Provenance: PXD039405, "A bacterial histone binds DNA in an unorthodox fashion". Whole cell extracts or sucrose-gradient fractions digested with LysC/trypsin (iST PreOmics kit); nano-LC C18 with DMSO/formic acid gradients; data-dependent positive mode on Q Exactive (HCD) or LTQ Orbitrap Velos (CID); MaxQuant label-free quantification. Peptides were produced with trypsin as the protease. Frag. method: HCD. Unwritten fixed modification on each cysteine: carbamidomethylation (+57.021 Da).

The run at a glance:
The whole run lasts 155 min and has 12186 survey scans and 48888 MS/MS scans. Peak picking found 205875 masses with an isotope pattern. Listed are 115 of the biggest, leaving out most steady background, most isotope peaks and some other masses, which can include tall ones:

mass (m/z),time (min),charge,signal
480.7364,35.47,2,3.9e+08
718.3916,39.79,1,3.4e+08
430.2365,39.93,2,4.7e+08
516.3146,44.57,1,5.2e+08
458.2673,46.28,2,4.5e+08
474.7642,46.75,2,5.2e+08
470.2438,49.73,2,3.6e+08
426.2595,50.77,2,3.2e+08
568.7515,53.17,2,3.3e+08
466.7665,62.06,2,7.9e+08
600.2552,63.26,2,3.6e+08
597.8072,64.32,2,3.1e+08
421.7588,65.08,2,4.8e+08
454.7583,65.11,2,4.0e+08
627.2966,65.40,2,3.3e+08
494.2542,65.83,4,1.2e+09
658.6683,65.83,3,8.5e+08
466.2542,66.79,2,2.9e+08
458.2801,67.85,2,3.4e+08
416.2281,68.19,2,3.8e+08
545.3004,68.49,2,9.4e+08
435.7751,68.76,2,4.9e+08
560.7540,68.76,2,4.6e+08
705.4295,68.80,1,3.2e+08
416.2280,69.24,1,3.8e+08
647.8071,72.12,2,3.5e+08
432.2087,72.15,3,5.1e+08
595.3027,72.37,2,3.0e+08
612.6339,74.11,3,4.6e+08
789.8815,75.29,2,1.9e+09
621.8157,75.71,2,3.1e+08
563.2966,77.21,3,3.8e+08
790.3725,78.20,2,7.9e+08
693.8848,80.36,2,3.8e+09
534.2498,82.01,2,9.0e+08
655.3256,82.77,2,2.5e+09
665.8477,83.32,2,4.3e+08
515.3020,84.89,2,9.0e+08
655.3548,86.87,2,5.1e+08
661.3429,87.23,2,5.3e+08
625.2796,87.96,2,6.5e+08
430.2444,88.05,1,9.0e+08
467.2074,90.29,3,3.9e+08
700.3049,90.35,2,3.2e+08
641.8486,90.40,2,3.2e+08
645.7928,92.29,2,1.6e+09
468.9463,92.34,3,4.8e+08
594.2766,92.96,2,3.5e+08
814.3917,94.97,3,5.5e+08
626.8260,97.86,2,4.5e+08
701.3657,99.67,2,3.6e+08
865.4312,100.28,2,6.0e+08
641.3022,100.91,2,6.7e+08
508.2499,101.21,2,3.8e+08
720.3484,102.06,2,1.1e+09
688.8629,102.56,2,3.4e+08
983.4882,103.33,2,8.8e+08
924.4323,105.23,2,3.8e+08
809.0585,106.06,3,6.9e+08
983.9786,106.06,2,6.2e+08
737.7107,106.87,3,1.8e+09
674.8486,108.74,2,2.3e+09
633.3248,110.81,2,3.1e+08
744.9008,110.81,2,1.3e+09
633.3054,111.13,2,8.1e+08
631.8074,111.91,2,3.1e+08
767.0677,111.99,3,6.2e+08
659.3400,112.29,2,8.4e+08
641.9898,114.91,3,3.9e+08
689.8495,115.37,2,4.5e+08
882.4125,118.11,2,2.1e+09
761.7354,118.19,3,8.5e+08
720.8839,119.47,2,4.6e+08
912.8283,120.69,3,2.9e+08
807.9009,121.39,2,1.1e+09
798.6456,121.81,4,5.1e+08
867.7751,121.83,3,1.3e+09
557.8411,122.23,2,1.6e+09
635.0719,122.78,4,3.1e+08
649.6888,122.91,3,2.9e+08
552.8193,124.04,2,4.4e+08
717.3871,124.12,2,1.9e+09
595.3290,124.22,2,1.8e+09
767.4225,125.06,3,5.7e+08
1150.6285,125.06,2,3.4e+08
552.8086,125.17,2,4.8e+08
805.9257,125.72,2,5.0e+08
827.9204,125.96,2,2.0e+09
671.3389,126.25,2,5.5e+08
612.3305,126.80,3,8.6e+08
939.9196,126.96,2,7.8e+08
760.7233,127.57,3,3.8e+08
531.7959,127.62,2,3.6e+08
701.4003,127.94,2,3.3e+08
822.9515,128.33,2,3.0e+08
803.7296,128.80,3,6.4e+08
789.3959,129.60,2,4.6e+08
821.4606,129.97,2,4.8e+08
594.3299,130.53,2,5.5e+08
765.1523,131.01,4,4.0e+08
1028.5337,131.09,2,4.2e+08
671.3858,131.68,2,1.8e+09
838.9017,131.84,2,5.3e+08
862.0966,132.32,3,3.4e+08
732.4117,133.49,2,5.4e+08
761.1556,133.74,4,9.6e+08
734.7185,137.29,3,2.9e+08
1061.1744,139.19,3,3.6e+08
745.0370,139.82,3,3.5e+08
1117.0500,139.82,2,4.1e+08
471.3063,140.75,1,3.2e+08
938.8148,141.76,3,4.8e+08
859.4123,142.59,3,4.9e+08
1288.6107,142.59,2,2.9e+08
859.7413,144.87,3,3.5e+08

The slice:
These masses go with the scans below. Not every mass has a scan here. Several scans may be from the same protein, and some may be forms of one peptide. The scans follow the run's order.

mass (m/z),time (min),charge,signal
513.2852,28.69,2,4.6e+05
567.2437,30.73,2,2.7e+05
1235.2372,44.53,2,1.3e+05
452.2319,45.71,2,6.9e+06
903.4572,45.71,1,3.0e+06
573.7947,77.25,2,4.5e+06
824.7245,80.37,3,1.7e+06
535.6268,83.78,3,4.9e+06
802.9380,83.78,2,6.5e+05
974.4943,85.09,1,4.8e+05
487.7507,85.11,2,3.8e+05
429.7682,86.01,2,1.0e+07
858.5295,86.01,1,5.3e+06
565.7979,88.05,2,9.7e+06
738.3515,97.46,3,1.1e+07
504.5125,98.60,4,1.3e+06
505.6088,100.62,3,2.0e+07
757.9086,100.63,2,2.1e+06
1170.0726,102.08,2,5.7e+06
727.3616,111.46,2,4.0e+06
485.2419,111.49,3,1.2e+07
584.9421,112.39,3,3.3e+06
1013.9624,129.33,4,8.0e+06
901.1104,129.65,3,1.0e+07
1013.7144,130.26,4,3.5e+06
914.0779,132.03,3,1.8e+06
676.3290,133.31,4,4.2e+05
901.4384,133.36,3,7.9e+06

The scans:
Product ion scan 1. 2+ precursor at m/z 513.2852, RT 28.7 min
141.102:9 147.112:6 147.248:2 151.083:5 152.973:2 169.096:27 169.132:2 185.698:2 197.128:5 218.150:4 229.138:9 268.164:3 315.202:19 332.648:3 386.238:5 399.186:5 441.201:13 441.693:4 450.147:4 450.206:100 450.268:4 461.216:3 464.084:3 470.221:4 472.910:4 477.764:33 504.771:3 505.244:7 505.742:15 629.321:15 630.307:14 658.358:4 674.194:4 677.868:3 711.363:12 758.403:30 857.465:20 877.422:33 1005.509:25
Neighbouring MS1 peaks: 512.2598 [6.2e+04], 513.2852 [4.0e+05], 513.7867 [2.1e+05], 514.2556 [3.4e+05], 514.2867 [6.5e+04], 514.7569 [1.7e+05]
Hits:
1. APVKDEAPAK	0.99
Identified fragments: 141.102 [a2] | 147.112 [y1] | 169.096 [b2] | 218.150 [y2] | 268.164 [b3] | 315.202 [y3] | 386.238 [y4] | 477.764 [y9(2+)] | 504.771 [precursor-NH3(2+)] | 630.307 [y6] | 711.363 [b7] | 758.403 [y7] | 857.465 [y8]

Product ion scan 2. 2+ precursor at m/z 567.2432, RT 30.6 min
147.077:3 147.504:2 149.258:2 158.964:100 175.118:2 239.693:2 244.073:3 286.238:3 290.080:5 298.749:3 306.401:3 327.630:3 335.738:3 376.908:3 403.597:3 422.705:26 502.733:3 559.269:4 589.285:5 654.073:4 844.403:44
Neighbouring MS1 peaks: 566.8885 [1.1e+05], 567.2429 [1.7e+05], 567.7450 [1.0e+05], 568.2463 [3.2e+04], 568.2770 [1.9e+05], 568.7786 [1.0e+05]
Hits:
1. ECPGTHNYR	0.90
Identified fragments: 175.118 [y1] | 290.080 [b2] | 422.705 [y7(2+)] | 589.285 [y4] | 844.403 [y7]

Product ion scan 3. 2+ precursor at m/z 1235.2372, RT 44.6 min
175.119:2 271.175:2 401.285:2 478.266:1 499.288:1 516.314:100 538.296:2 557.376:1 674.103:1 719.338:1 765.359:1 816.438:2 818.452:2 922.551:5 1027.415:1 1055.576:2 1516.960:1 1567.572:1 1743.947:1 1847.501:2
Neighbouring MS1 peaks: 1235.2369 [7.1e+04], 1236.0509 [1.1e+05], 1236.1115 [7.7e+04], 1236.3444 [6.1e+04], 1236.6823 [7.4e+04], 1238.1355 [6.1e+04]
Hits: no reliable match

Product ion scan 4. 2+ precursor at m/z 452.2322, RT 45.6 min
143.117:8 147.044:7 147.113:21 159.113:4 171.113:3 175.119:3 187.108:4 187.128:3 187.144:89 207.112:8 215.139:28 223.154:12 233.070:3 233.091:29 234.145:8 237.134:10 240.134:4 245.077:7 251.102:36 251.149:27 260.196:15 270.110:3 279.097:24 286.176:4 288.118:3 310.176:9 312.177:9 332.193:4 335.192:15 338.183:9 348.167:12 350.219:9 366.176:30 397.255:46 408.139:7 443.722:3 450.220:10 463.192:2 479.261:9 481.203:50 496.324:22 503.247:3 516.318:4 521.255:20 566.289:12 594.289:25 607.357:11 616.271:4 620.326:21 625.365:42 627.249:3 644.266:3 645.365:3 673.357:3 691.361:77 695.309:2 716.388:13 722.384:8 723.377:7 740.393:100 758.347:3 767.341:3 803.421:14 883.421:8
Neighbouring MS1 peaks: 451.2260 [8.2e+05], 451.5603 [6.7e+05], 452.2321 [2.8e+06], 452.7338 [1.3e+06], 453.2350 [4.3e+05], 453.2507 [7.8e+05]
Hits:
1. YDEVHLK	0.99
Identified fragments: 147.113 [y1] | 251.102 [a2] | 260.196 [y2] | 279.097 [b2] | 348.167 [int(EVH-H2O)] | 350.219 [int(VHL)] | 366.176 [int(EVH)] | 397.255 [y3] | 408.139 [b3] | 443.722 [precursor-NH3(2+)] | 479.261 [int(EVHL)] | 481.203 [int(DEVH)] | 496.324 [y4] | 607.357 [y5-H2O] | 616.271 [a5] | 625.365 [y5] | 644.266 [b5] | 722.384 [y6-H2O] | 740.393 [y6]

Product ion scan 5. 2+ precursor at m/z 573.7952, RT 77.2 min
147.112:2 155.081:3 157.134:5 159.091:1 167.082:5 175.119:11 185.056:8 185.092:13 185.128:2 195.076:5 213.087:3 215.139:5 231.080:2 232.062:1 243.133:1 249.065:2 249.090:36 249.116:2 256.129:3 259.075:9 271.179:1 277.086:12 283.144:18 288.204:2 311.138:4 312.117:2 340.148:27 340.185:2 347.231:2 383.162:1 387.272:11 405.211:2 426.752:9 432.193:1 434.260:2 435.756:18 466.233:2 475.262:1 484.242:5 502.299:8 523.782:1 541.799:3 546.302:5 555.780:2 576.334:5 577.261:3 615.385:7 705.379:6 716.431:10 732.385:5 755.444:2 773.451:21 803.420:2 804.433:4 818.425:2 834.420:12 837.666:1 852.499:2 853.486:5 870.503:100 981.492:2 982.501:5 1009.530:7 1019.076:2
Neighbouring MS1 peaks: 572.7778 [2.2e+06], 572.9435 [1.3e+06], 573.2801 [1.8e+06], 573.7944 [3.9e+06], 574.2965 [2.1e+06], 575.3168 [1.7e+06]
Hits:
1. M[Oxidation]EPGTIDVIR	0.99
Identified fragments: 155.081 [int(PG)] | 175.119 [y1] | 213.087 [b2-CH4SO] | 215.139 [int(TI)] | 249.090 [a2] | 256.129 [int(PGT)] | 259.075 [b2-H2O] | 271.179 [y2-NH3] | 277.086 [b2] | 288.204 [y2] | 387.272 [y3] | 426.752 [y8-H2O(2+)] | 435.756 [y8(2+)] | 484.242 [int(PGTID)] | 502.299 [y4] | 541.799 [precursor-CH4SO(2+)] | 615.385 [y5] | 716.431 [y6] | 755.444 [y7-H2O] | 773.451 [y7] | 852.499 [y8-H2O] | 853.486 [y8-NH3] | 870.503 [y8]
Apparently also in the isolation window: YFEEAASSLK, charge 2, m/z 572.78; its peaks: 147.112 [y1] | 311.138 [b2] | 347.231 [y3] | 434.260 [y4] | 576.334 [y6] | 705.379 [y7] | 834.420 [y8] | 981.492 [y9]

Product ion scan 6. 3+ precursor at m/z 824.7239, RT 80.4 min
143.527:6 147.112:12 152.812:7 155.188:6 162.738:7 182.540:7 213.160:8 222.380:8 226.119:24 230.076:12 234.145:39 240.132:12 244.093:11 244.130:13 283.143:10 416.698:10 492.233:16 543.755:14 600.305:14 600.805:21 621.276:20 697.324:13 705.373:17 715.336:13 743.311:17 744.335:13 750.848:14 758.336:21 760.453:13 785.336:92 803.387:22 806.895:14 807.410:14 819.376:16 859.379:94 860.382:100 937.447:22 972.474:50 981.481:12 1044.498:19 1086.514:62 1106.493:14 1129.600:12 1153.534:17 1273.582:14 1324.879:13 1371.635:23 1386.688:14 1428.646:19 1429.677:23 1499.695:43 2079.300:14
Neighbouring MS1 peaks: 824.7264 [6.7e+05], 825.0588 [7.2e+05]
Hits:
1. DKGPDTM[Oxidation]VIAGGDLNITHEEESK	0.99
Identified fragments: 147.112 [y1] | 213.160 [int(VI)] | 226.119 [b2-H2O] | 230.076 [int(GGD)] | 234.145 [y2] | 244.130 [b2] | 283.143 [b3-H2O] | 492.233 [y4] | 543.755 [y9(2+)] | 600.305 [y10(2+)] | 600.805 [y10(2+) M+1] | 621.276 [y5] | 743.311 [b7-H2O] | 750.848 [b15(2+)] | 758.336 [y6] | 803.387 [precursor-CH4SO(3+)] | 806.895 [y15(2+)] | 807.410 [b16(2+)] | 859.379 [y7] | 860.382 [b8] | 972.474 [y8] | 1044.498 [b10] | 1086.514 [y9] | 1106.493 [y21-NH3(2+)] | 1273.582 [b13] | 1371.635 [y12] | 1428.646 [y13] | 1499.695 [y14]

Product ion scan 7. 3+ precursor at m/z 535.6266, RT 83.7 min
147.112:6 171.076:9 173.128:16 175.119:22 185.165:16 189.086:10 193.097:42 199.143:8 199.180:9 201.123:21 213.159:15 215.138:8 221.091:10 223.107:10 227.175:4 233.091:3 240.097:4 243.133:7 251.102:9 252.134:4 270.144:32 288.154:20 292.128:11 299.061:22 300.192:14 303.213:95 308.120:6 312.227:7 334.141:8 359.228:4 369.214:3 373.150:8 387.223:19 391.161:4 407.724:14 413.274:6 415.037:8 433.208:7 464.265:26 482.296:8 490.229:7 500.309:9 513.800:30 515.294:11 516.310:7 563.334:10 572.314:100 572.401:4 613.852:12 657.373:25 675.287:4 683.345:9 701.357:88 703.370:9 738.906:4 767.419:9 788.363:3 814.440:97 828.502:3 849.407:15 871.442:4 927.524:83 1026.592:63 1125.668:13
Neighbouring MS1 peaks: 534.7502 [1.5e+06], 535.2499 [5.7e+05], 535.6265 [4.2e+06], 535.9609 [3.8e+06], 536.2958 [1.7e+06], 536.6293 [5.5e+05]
Hits:
1. AGYSTVVLIEGPDKR	0.99
Identified fragments: 171.076 [int(ST-H2O)] | 173.128 [int(TV-CO)] | 175.119 [y1] | 185.165 [int(VL-CO)] | 189.086 [int(ST)] | 193.097 [int(GY-CO)] | 199.143 [int(VV)] | 199.180 [int(LI-CO)] | 201.123 [int(TV)] | 213.159 [int(VL)] | 215.138 [int(IE-CO)] | 221.091 [int(GY)] | 223.107 [int(YS-CO)] | 227.175 [int(LI)] | 233.091 [int(YS-H2O)] | 243.133 [int(IE)] | 251.102 [int(YS)] | 270.144 [int(STV-H2O)] | 288.154 [int(STV)] | 292.128 [b3] | 300.192 [int(TVV)] | 303.213 [y2] | 312.227 [int(VVL)] | 387.223 [int(STVV)] | 407.724 [y7(2+)] | 413.274 [int(TVVL)] | 464.265 [y8(2+)] | 513.800 [y9(2+)] | 515.294 [y4] | 563.334 [y10(2+)] | 572.314 [y5] | 613.852 [y11(2+)] | 657.373 [y12(2+)] | 683.345 [y6-H2O] | 701.357 [y6] | 738.906 [y13(2+)] | 767.419 [y14(2+)] | 814.440 [y7] | 927.524 [y8] | 1026.592 [y9] | 1125.668 [y10]

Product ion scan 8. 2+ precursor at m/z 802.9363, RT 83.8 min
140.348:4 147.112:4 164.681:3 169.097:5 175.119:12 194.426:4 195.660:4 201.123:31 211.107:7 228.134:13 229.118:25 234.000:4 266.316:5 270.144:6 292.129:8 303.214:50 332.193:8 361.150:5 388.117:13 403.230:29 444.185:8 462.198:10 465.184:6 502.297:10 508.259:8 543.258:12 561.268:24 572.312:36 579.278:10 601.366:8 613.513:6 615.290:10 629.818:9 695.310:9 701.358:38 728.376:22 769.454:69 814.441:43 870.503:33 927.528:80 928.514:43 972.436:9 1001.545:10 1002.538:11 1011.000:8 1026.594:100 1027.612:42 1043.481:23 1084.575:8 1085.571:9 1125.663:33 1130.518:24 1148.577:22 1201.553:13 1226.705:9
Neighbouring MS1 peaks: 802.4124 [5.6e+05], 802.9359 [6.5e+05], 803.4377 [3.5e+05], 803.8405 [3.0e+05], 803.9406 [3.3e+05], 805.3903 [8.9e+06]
The same neutral mass as scan 7, in a different charge state and at about the same time. Shared peaks include scan 7's y1, y2, y5, y6, y7, y8, y9 and y10.
Hits:
1. AGYSTVVLIEGPDKR	0.99
Identified fragments: 175.119 [y1] | 201.123 [int(TV)] | 292.129 [b3] | 303.214 [y2] | 361.150 [b4-H2O] | 462.198 [b5-H2O] | 561.268 [b6-H2O] | 572.312 [y5] | 579.278 [b6] | 701.358 [y6] | 814.441 [y7] | 927.528 [y8] | 1026.594 [y9] | 1125.663 [y10] | 1226.705 [y11]
Apparently also in the isolation window: EVVQM[Oxidation]MTPAVVAANK, charge 2, m/z 802.41; its peaks: 147.112 [y1] | 229.118 [b2] | 332.193 [y3] | 403.230 [y4] | 502.297 [y5] | 601.366 [y6] | 769.454 [y8] | 870.503 [y9] | 1001.545 [y10] | 1148.577 [y11]

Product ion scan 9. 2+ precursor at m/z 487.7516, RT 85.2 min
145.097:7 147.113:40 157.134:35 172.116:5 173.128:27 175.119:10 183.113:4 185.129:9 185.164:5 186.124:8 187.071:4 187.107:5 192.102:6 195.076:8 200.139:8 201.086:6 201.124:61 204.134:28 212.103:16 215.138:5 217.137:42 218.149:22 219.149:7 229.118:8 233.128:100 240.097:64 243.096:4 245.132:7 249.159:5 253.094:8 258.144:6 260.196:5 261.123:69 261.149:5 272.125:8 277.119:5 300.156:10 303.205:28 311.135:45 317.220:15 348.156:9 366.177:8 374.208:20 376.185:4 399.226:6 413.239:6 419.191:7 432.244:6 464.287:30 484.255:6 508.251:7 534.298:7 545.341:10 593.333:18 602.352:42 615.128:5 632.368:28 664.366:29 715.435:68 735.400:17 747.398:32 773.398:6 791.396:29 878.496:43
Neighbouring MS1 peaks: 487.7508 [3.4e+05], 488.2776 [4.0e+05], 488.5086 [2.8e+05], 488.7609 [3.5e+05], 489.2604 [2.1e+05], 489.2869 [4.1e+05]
Hits:
1. [Gln->pyro-Glu]-QQAAEFVAK	0.99
Identified fragments: 147.113 [y1] | 200.139 [y2-H2O] | 201.124 [y2-NH3] | 212.103 [a2] | 218.149 [y2] | 240.097 [b2] | 272.125 [int(AAE)] | 311.135 [b3] | 317.220 [y3] | 348.156 [int(AEF)] | 376.185 [int(EFV)] | 419.191 [int(AAEF)] | 464.287 [y4] | 593.333 [y5] | 664.366 [y6] | 735.400 [y7]

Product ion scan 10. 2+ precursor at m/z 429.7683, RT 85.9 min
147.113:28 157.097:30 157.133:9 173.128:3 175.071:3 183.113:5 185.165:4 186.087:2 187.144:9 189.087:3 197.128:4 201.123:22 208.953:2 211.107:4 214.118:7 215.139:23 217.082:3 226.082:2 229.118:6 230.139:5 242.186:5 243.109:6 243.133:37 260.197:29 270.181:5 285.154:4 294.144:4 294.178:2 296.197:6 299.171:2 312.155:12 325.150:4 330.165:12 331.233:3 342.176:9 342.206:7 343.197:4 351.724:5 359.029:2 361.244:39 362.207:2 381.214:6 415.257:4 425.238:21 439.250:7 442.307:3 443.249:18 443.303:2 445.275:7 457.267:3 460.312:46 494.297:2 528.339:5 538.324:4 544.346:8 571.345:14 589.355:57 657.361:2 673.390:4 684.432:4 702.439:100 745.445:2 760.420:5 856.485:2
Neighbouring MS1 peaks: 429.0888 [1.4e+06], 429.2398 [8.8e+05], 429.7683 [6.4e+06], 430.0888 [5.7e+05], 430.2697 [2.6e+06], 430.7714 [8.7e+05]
Hits:
1. GVLEVTLK	0.99
Identified fragments: 147.113 [y1] | 157.097 [b2] | 173.128 [int(VT-CO)] | 183.113 [int(VT-H2O)] | 187.144 [int(TL-CO)] | 197.128 [int(TL-H2O)] | 201.123 [int(VT)] | 211.107 [int(EV-H2O)] | 215.139 [int(TL)] | 229.118 [int(EV)] | 242.186 [a3] | 243.133 [int(LE)] | 260.197 [y2] | 270.181 [b3] | 312.155 [int(EVT-H2O)] | 330.165 [int(EVT)] | 351.724 [y6(2+)] | 361.244 [y3] | 381.214 [b4-H2O] | 443.249 [int(LEVT)] | 460.312 [y4] | 571.345 [y5-H2O] | 589.355 [y5] | 684.432 [y6-H2O] | 702.439 [y6]

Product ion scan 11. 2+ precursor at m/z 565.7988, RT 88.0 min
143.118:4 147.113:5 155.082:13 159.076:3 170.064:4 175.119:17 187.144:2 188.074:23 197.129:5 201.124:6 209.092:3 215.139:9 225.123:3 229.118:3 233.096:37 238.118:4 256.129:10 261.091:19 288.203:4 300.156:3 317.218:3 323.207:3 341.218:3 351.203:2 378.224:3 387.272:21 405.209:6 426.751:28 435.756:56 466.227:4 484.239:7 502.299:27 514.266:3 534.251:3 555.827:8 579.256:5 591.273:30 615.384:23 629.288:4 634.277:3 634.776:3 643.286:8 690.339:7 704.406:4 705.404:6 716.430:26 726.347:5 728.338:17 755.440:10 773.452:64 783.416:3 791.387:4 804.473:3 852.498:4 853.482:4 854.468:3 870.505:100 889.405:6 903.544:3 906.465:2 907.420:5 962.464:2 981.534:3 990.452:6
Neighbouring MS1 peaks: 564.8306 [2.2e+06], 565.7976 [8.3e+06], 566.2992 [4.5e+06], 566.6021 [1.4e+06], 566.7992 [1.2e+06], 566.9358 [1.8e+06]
Against scan 5, this peptide measures about 15.99 Da lighter. Shared peaks include scan 5's y2, y3, y4, y5, y6, y7, y8 and y8(2+). Moved by the same mass: scan 5's b2 to 261.091.
Hits:
1. MEPGTIDVIR	0.99
Identified fragments: 155.082 [int(PG)] | 159.076 [int(GT)] | 175.119 [y1] | 187.144 [int(TI-CO)] | 197.129 [int(TI-H2O)] | 201.124 [int(ID-CO)] | 215.139 [int(TI)] | 229.118 [int(ID)] | 233.096 [a2] | 238.118 [int(PGT-H2O)] | 256.129 [int(PGT)] | 261.091 [b2] | 288.203 [y2] | 378.224 [y7-H2O(2+)] | 387.272 [y3] | 426.751 [y8-H2O(2+)] | 435.756 [y8(2+)] | 484.239 [int(PGTID)] | 502.299 [y4] | 615.384 [y5] | 716.430 [y6] | 755.440 [y7-H2O] | 773.452 [y7] | 852.498 [y8-H2O] | 853.482 [y8-NH3] | 870.505 [y8] | 981.534 [y9-H2O]

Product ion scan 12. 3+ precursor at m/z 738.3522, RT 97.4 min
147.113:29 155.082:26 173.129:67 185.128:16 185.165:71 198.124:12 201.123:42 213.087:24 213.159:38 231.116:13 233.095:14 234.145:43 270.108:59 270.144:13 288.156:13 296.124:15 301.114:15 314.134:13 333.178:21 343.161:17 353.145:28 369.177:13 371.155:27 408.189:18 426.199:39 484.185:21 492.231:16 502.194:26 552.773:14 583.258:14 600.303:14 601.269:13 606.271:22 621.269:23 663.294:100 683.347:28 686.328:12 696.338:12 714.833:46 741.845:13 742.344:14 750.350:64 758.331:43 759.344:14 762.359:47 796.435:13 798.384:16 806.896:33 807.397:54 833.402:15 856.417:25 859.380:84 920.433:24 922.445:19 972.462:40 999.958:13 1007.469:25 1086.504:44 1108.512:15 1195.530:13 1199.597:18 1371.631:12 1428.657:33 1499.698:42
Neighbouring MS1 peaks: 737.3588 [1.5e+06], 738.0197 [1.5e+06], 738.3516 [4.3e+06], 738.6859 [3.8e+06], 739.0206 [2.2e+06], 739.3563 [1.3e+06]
Against scan 6, the neutral mass is about 259.12 Da lighter. Recurring here: that scan's y7, y8, y9, y10(2+), y12, y13, y14 and y15(2+). Moved by the same mass: that scan's b8 to 601.269 (b6 here).
Hits:
1. GPDTMVIAGGDLNITHEEESK	0.99
Identified fragments: 147.113 [y1] | 155.082 [b2] | 185.128 [int(IA)] | 185.165 [int(VI-CO)] | 213.087 [int(PD)] | 213.159 [int(VI)] | 231.116 [int(MV)] | 233.095 [int(TM)] | 234.145 [y2] | 270.108 [b3] | 296.124 [int(PDT-H2O)] | 301.114 [int(AGGD)] | 314.134 [int(PDT)] | 343.161 [a4] | 353.145 [b4-H2O] | 371.155 [b4] | 484.185 [b5-H2O] | 492.231 [y4] | 502.194 [b5] | 583.258 [b6-H2O] | 600.303 [y10(2+)] | 601.269 [b6] | 621.269 [y5] | 686.328 [y12(2+)] | 696.338 [b7-H2O] | 714.833 [y13(2+)] | 741.845 [y14-NH3(2+)] | 742.344 [y14-NH3(2+) M+1] | 750.350 [y14(2+)] | 758.331 [y6] | 798.384 [y15-NH3(2+)] | 806.896 [y15(2+)] | 807.397 [y15(2+) M+1] | 856.417 [y16(2+)] | 859.380 [y7] | 972.462 [y8] | 1086.504 [y9] | 1199.597 [y10] | 1371.631 [y12] | 1428.657 [y13] | 1499.698 [y14]

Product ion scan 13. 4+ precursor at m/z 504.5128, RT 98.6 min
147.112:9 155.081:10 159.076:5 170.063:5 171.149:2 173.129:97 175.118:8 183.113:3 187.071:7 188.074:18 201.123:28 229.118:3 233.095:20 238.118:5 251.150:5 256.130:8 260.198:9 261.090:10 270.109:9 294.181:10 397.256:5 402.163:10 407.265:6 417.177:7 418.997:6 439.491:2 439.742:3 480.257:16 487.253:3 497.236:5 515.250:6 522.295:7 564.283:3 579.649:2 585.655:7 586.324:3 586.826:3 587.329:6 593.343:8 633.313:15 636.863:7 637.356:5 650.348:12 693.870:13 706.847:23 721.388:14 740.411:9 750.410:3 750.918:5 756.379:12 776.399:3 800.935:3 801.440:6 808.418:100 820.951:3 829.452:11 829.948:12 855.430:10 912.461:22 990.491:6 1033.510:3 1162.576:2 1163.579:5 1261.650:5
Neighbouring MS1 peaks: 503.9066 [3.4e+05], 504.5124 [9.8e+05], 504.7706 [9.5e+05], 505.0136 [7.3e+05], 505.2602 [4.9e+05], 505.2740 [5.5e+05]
Compared with scan 4, this peptide measures about 1111.57 Da heavier. Recurring here: scan 4's y1, y2 and y3.
Hits:
1. MEPGTIDVIRYDEVHLK	0.90
Identified fragments: 147.112 [y1] | 233.095 [a2] | 260.198 [y2] | 261.090 [b2] | 397.256 [y3] | 439.491 [y15(4+)] | 439.742 [y15(4+) M+1] | 585.655 [y15(3+)] | 586.826 [y9(2+)] | 693.870 [y11(2+)] | 750.410 [y12(2+)] | 800.935 [y13(2+)] | 820.951 [y14-NH3(2+)] | 829.452 [y14(2+)] | 829.948 [y14(2+) M+1]

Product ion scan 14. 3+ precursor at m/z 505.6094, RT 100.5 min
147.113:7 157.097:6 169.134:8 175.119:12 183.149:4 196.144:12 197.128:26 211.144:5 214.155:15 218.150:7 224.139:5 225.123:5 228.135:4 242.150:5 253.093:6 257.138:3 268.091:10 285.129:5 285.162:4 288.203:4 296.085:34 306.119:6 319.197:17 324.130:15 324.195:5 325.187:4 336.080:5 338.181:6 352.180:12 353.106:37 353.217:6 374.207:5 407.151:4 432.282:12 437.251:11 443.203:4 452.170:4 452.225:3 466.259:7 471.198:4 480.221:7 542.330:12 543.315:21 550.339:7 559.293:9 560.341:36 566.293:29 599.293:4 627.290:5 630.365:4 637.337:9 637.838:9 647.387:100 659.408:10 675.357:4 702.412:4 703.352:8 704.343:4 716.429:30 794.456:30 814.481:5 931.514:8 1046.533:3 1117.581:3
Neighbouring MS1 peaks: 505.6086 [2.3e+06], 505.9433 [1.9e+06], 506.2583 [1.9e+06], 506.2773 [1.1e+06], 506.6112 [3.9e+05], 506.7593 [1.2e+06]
Hits:
1. QIGVADHFPLYVR	0.99
Identified fragments: 157.097 [int(GV)] | 175.119 [y1] | 183.149 [int(PL-CO)] | 211.144 [int(PL)] | 214.155 [a2] | 224.139 [b2-H2O] | 225.123 [b2-NH3] | 228.135 [int(GVA)] | 242.150 [b2] | 253.093 [int(DH)] | 324.130 [int(ADH)] | 324.195 [y5(2+)] | 352.180 [b7-H2O(2+)] | 374.207 [int(PLY)] | 437.251 [y3] | 466.259 [y7(2+)] | 471.198 [int(ADHF)] | 550.339 [y4] | 559.293 [y9(2+)] | 566.293 [b6-H2O] | 630.365 [y5-NH3] | 637.337 [y11(2+)] | 637.838 [y11(2+) M+1] | 647.387 [y5] | 703.352 [b7-H2O] | 704.343 [b7-NH3] | 794.456 [y6] | 931.514 [y7] | 1046.533 [y8] | 1117.581 [y9]

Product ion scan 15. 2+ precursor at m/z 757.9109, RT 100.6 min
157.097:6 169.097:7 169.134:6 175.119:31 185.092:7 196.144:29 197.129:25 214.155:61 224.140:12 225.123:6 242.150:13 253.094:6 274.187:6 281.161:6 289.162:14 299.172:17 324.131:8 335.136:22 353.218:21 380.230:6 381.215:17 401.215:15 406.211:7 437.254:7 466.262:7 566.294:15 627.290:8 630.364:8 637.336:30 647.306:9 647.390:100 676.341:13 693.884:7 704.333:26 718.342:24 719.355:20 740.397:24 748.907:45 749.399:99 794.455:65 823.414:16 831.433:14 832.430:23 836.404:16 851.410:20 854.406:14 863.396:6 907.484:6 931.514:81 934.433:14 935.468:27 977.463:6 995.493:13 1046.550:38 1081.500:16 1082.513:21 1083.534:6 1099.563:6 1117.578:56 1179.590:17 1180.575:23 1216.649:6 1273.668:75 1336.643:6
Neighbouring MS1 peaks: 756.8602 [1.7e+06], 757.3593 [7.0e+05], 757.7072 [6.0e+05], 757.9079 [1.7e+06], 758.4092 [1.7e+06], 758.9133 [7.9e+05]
Same neutral mass as scan 14, at another charge and at about the same time. The peaks in common include scan 14's y3, y5, y6, y7, y7(2+), y8, y9 and y11(2+).
Hits:
1. QIGVADHFPLYVR	0.99
Identified fragments: 157.097 [int(GV)] | 175.119 [y1] | 214.155 [a2] | 224.140 [b2-H2O] | 225.123 [b2-NH3] | 242.150 [b2] | 253.094 [int(DH)] | 274.187 [y2] | 281.161 [b3-H2O] | 299.172 [b3] | 324.131 [int(ADH)] | 380.230 [b4-H2O] | 381.215 [b4-NH3] | 437.254 [y3] | 466.262 [y7(2+)] | 566.294 [b6-H2O] | 630.364 [y5-NH3] | 637.336 [y11(2+)] | 647.390 [y5] | 693.884 [y12(2+)] | 704.333 [b7-NH3] | 748.907 [precursor-H2O(2+)] | 749.399 [precursor-NH3(2+)] | 794.455 [y6] | 851.410 [b8-NH3] | 931.514 [y7] | 1046.550 [y8] | 1099.563 [y9-H2O] | 1117.578 [y9] | 1216.649 [y10] | 1273.668 [y11]

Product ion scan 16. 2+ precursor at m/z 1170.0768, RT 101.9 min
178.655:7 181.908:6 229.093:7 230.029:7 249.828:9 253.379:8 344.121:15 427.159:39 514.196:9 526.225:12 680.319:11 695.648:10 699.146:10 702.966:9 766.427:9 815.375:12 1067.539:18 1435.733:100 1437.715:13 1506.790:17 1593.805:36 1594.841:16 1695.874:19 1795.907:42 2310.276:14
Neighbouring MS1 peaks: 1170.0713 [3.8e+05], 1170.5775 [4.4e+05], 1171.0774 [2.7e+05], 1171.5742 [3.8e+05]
Hits: unknown

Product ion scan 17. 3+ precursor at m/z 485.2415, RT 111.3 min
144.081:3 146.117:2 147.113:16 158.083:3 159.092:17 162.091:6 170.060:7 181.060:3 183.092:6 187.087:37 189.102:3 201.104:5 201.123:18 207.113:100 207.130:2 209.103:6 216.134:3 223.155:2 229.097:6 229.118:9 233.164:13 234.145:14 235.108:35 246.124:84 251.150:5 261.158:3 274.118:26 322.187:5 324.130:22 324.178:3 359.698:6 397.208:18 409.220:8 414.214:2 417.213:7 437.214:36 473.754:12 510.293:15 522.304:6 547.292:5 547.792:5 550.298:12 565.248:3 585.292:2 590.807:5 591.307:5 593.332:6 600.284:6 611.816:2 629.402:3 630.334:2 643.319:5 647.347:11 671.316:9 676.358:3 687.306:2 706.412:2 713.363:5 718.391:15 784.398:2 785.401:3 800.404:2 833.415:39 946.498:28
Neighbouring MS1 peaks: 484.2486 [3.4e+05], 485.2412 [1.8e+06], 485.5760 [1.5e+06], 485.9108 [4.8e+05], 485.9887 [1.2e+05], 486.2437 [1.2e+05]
Hits:
1. SWSFLDAHIYSK	0.99
Identified fragments: 147.113 [y1] | 159.092 [immonium W] | 201.123 [int(LD-CO)] | 207.113 [int(SF-CO)] | 209.103 [int(AH)] | 216.134 [y2-H2O] | 223.155 [int(HI-CO)] | 229.118 [int(LD)] | 233.164 [int(FL-CO)] | 234.145 [y2] | 235.108 [int(SF)] | 246.124 [a2] | 251.150 [int(HI)] | 261.158 [int(FL)] | 274.118 [b2] | 322.187 [int(AHI)] | 324.130 [int(DAH)] | 324.178 [y5(2+)] | 359.698 [y6(2+)] | 397.208 [y3] | 414.214 [int(HIY)] | 417.213 [y7(2+)] | 437.214 [int(LDAH)] | 473.754 [y8(2+)] | 510.293 [y4] | 547.292 [y9(2+)] | 547.792 [y9(2+) M+1] | 590.807 [y10(2+)] | 591.307 [y10(2+) M+1] | 647.347 [y5] | 718.391 [y6] | 833.415 [y7] | 946.498 [y8]

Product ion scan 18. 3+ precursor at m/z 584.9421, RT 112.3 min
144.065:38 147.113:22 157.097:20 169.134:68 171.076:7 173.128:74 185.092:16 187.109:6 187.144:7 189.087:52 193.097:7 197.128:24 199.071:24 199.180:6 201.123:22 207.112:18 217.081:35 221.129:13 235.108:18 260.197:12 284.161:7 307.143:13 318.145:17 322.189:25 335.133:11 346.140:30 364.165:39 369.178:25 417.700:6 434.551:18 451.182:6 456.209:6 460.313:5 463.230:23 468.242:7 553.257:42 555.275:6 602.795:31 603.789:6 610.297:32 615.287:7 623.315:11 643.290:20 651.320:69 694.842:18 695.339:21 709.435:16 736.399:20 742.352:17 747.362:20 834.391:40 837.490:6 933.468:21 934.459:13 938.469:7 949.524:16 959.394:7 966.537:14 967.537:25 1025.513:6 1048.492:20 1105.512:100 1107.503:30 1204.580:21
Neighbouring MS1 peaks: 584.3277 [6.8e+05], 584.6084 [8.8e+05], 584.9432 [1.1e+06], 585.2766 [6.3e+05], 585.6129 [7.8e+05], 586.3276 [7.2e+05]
Hits:
1. DTFSPVGDVSHFVGCK isolated at M+1	0.99
Identified fragments: 147.113 [y1] | 157.097 [int(VG)] | 169.134 [int(PV-CO)] | 185.092 [int(SP)] | 187.109 [int(VS)] | 189.087 [a2] | 197.128 [int(PV)] | 199.071 [b2-H2O] | 207.112 [int(FS-CO)] | 217.081 [b2] | 235.108 [int(FS)] | 284.161 [int(SPV)] | 307.143 [y2] | 346.140 [b3-H2O] | 364.165 [y3] | 369.178 [int(PVGD)] | 417.700 [y7(2+)] | 451.182 [b4] | 463.230 [y4] | 468.242 [int(PVGDV)] | 553.257 [y10(2+)] | 555.275 [int(PVGDVS)] | 602.795 [y11(2+)] | 610.297 [y5] | 651.320 [y12(2+)] | 694.842 [y13(2+)] | 695.339 [y13(2+) M+1] | 747.362 [y6] | 834.391 [y7] | 933.468 [y8] | 1048.492 [y9] | 1105.512 [y10] | 1204.580 [y11]

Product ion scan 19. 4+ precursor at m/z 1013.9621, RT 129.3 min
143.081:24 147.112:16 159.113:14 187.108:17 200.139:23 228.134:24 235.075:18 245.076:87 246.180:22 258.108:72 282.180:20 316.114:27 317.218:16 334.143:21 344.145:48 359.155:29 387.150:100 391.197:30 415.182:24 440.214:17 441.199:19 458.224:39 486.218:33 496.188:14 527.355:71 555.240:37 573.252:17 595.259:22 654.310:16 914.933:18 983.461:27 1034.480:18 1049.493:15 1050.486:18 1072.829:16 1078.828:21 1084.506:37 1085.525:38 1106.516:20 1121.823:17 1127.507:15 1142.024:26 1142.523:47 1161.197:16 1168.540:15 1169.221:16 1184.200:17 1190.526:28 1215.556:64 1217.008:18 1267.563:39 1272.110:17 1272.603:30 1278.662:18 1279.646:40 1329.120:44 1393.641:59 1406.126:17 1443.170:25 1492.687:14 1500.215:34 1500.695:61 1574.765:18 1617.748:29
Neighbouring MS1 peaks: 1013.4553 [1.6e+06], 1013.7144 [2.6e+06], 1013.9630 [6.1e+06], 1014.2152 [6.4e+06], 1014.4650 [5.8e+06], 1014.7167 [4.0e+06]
Hits:
1. AADEVSVM[Oxidation]SFN[Deamidated]VENLFDTTHDENRNDYTYMPLAVK	0.55
2. AADEVSVM[Oxidation]SFNVENLFDTTHDENRNDYTYMPLAVK isolated at M+1	0.35
Identified fragments for the leading candidate: 143.081 [b2] | 147.112 [y1] | 159.113 [y3(2+)] | 187.108 [int(VS)] | 200.139 [int(NL-CO)] | 228.134 [int(NL)] | 235.075 [int(M[Oxidation]S)] | 245.076 [int(DE)] | 246.180 [y2] | 258.108 [b3] | 282.180 [int(PLA)] | 316.114 [int(ADE)] | 317.218 [y3] | 334.143 [int(SVM[Oxidation])] | 344.145 [int(DEV)] | 359.155 [a4] | 387.150 [b4] | 415.182 [int(ADEV)] | 458.224 [a5] | 486.218 [b5] | 527.355 [y5] | 555.240 [b6-H2O] | 573.252 [b6] | 654.310 [b7-H2O] | 914.933 [y15(2+)] | 983.461 [y16(2+)] | 1078.828 [y27(3+)] | 1084.506 [y18(2+)] | 1142.024 [y19(2+)] | 1142.523 [y19(2+) M+1] | 1215.556 [y20(2+)] | 1267.563 [b12] | 1272.110 [y21(2+)] | 1272.603 [y21(2+) M+1] | 1329.120 [y22(2+)] | 1393.641 [y23(2+)] | 1443.170 [y24(2+)] | 1500.695 [y25(2+)] | 1617.748 [y27(2+)]

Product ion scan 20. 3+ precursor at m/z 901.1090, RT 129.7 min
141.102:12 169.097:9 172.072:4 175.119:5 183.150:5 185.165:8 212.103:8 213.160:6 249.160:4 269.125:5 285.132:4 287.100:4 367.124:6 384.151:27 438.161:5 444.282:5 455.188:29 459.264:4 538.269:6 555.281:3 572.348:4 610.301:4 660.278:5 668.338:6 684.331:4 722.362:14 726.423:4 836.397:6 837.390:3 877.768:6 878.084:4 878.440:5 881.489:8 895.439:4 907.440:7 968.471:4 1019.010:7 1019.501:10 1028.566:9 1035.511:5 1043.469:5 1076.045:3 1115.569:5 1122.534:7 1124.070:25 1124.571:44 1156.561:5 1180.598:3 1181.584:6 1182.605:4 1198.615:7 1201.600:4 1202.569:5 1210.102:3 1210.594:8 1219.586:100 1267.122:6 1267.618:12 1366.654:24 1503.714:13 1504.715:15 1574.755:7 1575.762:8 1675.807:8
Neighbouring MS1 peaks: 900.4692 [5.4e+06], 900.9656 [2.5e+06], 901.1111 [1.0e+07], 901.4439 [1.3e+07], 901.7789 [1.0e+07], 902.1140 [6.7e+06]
Hits:
1. APNGDPITFLTAHFPSQANPTYWR	0.99
Identified fragments: 141.102 [a2] | 169.097 [b2] | 172.072 [int(NG)] | 175.119 [y1] | 212.103 [int(PN)] | 269.125 [int(PNG)] | 287.100 [int(NGD)] | 384.151 [int(PNGD)] | 438.161 [b5-NH3] | 455.188 [b5] | 459.264 [int(PITF)] | 572.348 [int(PITFL)] | 610.301 [y10(2+)] | 668.338 [b13(2+)] | 722.362 [y5] | 836.397 [y6] | 895.439 [precursor-NH3(3+)] | 907.440 [y7] | 968.471 [y16(2+)] | 1019.010 [y17(2+)] | 1035.511 [y8] | 1115.569 [y19-NH3(2+)] | 1122.534 [y9] | 1124.070 [y19(2+)] | 1124.571 [y19(2+) M+1] | 1180.598 [b12-H2O] | 1181.584 [y20(2+)] | 1198.615 [b12] | 1202.569 [y10-NH3] | 1210.102 [y21(2+)] | 1210.594 [y21(2+) M+1] | 1219.586 [y10] | 1267.122 [y22(2+)] | 1267.618 [y22(2+) M+1] | 1366.654 [y11] | 1503.714 [y12] | 1504.715 [y12 M+1] | 1574.755 [y13] | 1575.762 [y13 M+1] | 1675.807 [y14]

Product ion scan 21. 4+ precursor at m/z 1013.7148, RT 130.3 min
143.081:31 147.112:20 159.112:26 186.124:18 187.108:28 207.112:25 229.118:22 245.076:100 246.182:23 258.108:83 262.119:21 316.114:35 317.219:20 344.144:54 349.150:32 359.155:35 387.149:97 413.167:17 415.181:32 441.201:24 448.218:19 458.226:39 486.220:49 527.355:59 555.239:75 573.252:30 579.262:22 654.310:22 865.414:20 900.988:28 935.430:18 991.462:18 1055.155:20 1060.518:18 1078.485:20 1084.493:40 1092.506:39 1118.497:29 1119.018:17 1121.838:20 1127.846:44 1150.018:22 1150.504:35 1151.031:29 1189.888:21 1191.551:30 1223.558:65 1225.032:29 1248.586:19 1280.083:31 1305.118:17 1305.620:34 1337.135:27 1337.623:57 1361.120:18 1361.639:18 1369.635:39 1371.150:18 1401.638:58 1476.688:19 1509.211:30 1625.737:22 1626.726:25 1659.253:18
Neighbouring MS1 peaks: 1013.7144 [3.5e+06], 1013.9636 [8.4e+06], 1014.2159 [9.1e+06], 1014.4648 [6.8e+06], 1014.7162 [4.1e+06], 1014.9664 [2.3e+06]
Hits:
1. AADEVSVMSFNVENLFDTTHDENRNDYTYM[Oxidation]PLAVK	0.99
Identified fragments: 143.081 [b2] | 147.112 [y1] | 159.112 [y3(2+)] | 246.182 [y2] | 258.108 [b3] | 316.114 [int(ADE)] | 317.219 [y3] | 344.144 [int(DEV)] | 349.150 [int(SFN)] | 359.155 [a4] | 387.149 [b4] | 415.181 [int(ADEV)] | 448.218 [int(SFNV)] | 458.226 [a5] | 486.220 [b5] | 527.355 [y5] | 555.239 [b6-H2O] | 573.252 [b6] | 654.310 [b7-H2O] | 865.414 [y14(2+)] | 991.462 [y16(2+)] | 1092.506 [y18(2+)] | 1150.018 [y19(2+)] | 1191.551 [y20-CH4SO(2+)] | 1223.558 [y20(2+)] | 1369.635 [y23-CH4SO(2+)] | 1401.638 [y23(2+)]

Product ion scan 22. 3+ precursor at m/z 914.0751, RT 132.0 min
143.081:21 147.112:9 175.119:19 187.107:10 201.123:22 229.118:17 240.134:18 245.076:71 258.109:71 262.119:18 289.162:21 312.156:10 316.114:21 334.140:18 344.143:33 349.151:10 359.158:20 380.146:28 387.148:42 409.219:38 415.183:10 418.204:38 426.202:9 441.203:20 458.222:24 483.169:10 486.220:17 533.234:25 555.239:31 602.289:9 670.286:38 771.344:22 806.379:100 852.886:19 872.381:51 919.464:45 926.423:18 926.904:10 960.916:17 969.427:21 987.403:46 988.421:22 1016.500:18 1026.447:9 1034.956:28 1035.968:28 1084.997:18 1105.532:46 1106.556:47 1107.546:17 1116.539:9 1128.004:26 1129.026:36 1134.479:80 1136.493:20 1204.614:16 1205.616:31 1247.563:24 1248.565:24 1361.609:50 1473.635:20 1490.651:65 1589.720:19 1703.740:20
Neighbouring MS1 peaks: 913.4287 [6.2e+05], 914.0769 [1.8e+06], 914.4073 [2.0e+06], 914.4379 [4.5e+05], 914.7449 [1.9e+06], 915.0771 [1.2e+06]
Compared with scan 21, the neutral mass is about 1311.63 Da lighter. Shared peaks include scan 21's b2, b3, b4 and b5.
Hits:
1. AADEVSVMSFNVENLFDTTHDENR	0.99
Identified fragments: 143.081 [b2] | 175.119 [y1] | 187.107 [int(VS)] | 201.123 [int(EV-CO)] | 229.118 [int(EV)] | 245.076 [int(DE)] | 258.109 [b3] | 262.119 [int(FN)] | 289.162 [y2] | 316.114 [int(ADE)] | 344.143 [int(DEV)] | 349.151 [int(SFN)] | 359.158 [a4] | 387.148 [b4] | 415.183 [int(ADEV)] | 418.204 [y3] | 458.222 [a5] | 486.220 [b5] | 533.234 [y4] | 555.239 [b6-H2O] | 670.286 [y5] | 771.344 [y6] | 872.381 [y7] | 960.916 [y16-NH3(2+)] | 969.427 [y16(2+)] | 987.403 [y8] | 1026.447 [y17-NH3(2+)] | 1034.956 [y17(2+)] | 1128.004 [y19(2+)] | 1134.479 [y9] | 1247.563 [y10] | 1248.565 [y10 M+1] | 1361.609 [y11] | 1473.635 [y12-NH3] | 1490.651 [y12] | 1589.720 [y13] | 1703.740 [y14]

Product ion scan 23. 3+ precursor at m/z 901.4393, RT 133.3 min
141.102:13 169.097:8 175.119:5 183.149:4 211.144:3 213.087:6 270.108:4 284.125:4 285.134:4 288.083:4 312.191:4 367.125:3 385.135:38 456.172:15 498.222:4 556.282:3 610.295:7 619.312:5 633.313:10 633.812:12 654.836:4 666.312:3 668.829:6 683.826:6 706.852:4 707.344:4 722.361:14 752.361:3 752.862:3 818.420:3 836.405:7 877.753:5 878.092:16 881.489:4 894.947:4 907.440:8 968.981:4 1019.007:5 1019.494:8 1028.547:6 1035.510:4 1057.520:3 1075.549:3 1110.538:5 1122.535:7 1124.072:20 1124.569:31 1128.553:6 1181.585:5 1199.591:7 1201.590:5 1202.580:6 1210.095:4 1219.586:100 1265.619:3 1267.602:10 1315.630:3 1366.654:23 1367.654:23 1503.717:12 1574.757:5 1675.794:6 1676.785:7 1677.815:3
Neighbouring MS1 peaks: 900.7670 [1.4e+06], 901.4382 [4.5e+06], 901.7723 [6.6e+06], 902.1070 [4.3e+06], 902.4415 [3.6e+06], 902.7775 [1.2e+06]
Compared with scan 20, this peptide measures about 0.99 Da heavier. Shared peaks include scan 20's y11, y12, y13, y14, y17(2+), y19(2+), y20(2+) and y21(2+). Moved by the same mass, divided by the ion's charge: scan 20's b5 to 456.172, b12 to 1199.591, b13(2+) to 668.829, y22(2+) to 1267.602.
Hits:
1. APN[Deamidated]GDPITFLTAHFPSQANPTYWR	0.99
Identified fragments: 141.102 [a2] | 169.097 [b2] | 175.119 [y1] | 183.149 [int(PI-CO)] | 211.144 [int(PI)] | 213.087 [int(PN[Deamidated])] | 270.108 [int(PN[Deamidated]G)] | 284.125 [b3] | 285.134 [int(HF)] | 288.083 [int(N[Deamidated]GD)] | 312.191 [int(PIT)] | 385.135 [int(PN[Deamidated]GD)] | 456.172 [b5] | 610.295 [y10(2+)] | 666.312 [b7] | 668.829 [b13(2+)] | 683.826 [y11(2+)] | 722.361 [y5] | 752.361 [y12(2+)] | 752.862 [y12(2+) M+1] | 836.405 [y6] | 894.947 [y15(2+)] | 907.440 [y7] | 1019.007 [y17(2+)] | 1035.510 [y8] | 1075.549 [y18(2+)] | 1110.538 [b11-H2O] | 1122.535 [y9] | 1124.072 [y19(2+)] | 1124.569 [y19(2+) M+1] | 1128.553 [b11] | 1181.585 [y20(2+)] | 1199.591 [b12] | 1201.590 [y10-H2O] | 1210.095 [y21(2+)] | 1219.586 [y10] | 1267.602 [y22(2+)] | 1366.654 [y11] | 1367.654 [y11 M+1] | 1503.717 [y12] | 1574.757 [y13] | 1675.794 [y14] | 1676.785 [y14 M+1]

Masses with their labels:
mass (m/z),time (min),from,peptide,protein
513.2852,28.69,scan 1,APVKDEAPAK,Endonuclease/exonuclease/phosphatase domain-containing protein (Q6MKM8)
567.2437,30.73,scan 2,ECPGTHNYR,Endonuclease/exonuclease/phosphatase domain-containing protein (Q6MKM8)
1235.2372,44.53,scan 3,unassigned,-
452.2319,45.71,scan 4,YDEVHLK,Endonuclease/exonuclease/phosphatase domain-containing protein (Q6MKM8)
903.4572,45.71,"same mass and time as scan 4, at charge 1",YDEVHLK,Endonuclease/exonuclease/phosphatase domain-containing protein (Q6MKM8)
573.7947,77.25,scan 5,M[Oxidation]EPGTIDVIR,Endonuclease/exonuclease/phosphatase domain-containing protein (Q6MKM8)
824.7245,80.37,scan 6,DKGPDTM[Oxidation]VIAGGDLNITHEEESK,Endonuclease/exonuclease/phosphatase domain-containing protein (Q6MKM8)
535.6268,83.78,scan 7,AGYSTVVLIEGPDKR,Endonuclease/exonuclease/phosphatase domain-containing protein (Q6MKM8)
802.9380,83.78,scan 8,AGYSTVVLIEGPDKR,Endonuclease/exonuclease/phosphatase domain-containing protein (Q6MKM8)
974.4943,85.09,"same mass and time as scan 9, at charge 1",[Gln->pyro-Glu]-QQAAEFVAK,Endonuclease/exonuclease/phosphatase domain-containing protein (Q6MKM8)
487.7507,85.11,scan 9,[Gln->pyro-Glu]-QQAAEFVAK,Endonuclease/exonuclease/phosphatase domain-containing protein (Q6MKM8)
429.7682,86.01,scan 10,GVLEVTLK,Endonuclease/exonuclease/phosphatase domain-containing protein (Q6MKM8)
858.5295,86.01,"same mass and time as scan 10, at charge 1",GVLEVTLK,Endonuclease/exonuclease/phosphatase domain-containing protein (Q6MKM8)
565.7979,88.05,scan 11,MEPGTIDVIR,Endonuclease/exonuclease/phosphatase domain-containing protein (Q6MKM8)
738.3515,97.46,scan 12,GPDTMVIAGGDLNITHEEESK,Endonuclease/exonuclease/phosphatase domain-containing protein (Q6MKM8)
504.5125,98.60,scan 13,MEPGTIDVIRYDEVHLK,Endonuclease/exonuclease/phosphatase domain-containing protein (Q6MKM8)
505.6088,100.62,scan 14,QIGVADHFPLYVR,Endonuclease/exonuclease/phosphatase domain-containing protein (Q6MKM8)
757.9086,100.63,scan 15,QIGVADHFPLYVR,Endonuclease/exonuclease/phosphatase domain-containing protein (Q6MKM8)
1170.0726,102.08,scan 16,unassigned,-
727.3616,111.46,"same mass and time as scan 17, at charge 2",SWSFLDAHIYSK,Endonuclease/exonuclease/phosphatase domain-containing protein (Q6MKM8)
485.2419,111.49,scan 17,SWSFLDAHIYSK,Endonuclease/exonuclease/phosphatase domain-containing protein (Q6MKM8)
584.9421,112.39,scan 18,DTFSPVGDVSHFVGCK isolated at M+1,Endonuclease/exonuclease/phosphatase domain-containing protein (Q6MKM8)
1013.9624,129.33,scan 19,AADEVSVM[Oxidation]SFN[Deamidated]VENLFDTTHDENRNDYTYMPLAVK (uncertain),Endonuclease/exonuclease/phosphatase domain-containing protein (Q6MKM8)
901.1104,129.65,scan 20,APNGDPITFLTAHFPSQANPTYWR,Endonuclease/exonuclease/phosphatase domain-containing protein (Q6MKM8)
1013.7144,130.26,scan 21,AADEVSVMSFNVENLFDTTHDENRNDYTYM[Oxidation]PLAVK,Endonuclease/exonuclease/phosphatase domain-containing protein (Q6MKM8)
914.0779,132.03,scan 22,AADEVSVMSFNVENLFDTTHDENR,Endonuclease/exonuclease/phosphatase domain-containing protein (Q6MKM8)
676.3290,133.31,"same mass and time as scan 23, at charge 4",APN[Deamidated]GDPITFLTAHFPSQANPTYWR,Endonuclease/exonuclease/phosphatase domain-containing protein (Q6MKM8)
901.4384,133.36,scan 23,APN[Deamidated]GDPITFLTAHFPSQANPTYWR,Endonuclease/exonuclease/phosphatase domain-containing protein (Q6MKM8)

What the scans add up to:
- Scans 1, 2, 4, 5, 6, 7, 8, 9, 10, 11, 12, 13, 14, 15, 17, 18, 19, 20, 21, 22 and 23: 16 peptides of Endonuclease/exonuclease/phosphatase domain-containing protein (Bd2360, Q6MKM8). These scans cover residues 37-71, 148-162, 201-241, 245-267, 273-297, 299-310, 322-338, 351-363 and 372-381 of its 395 residues.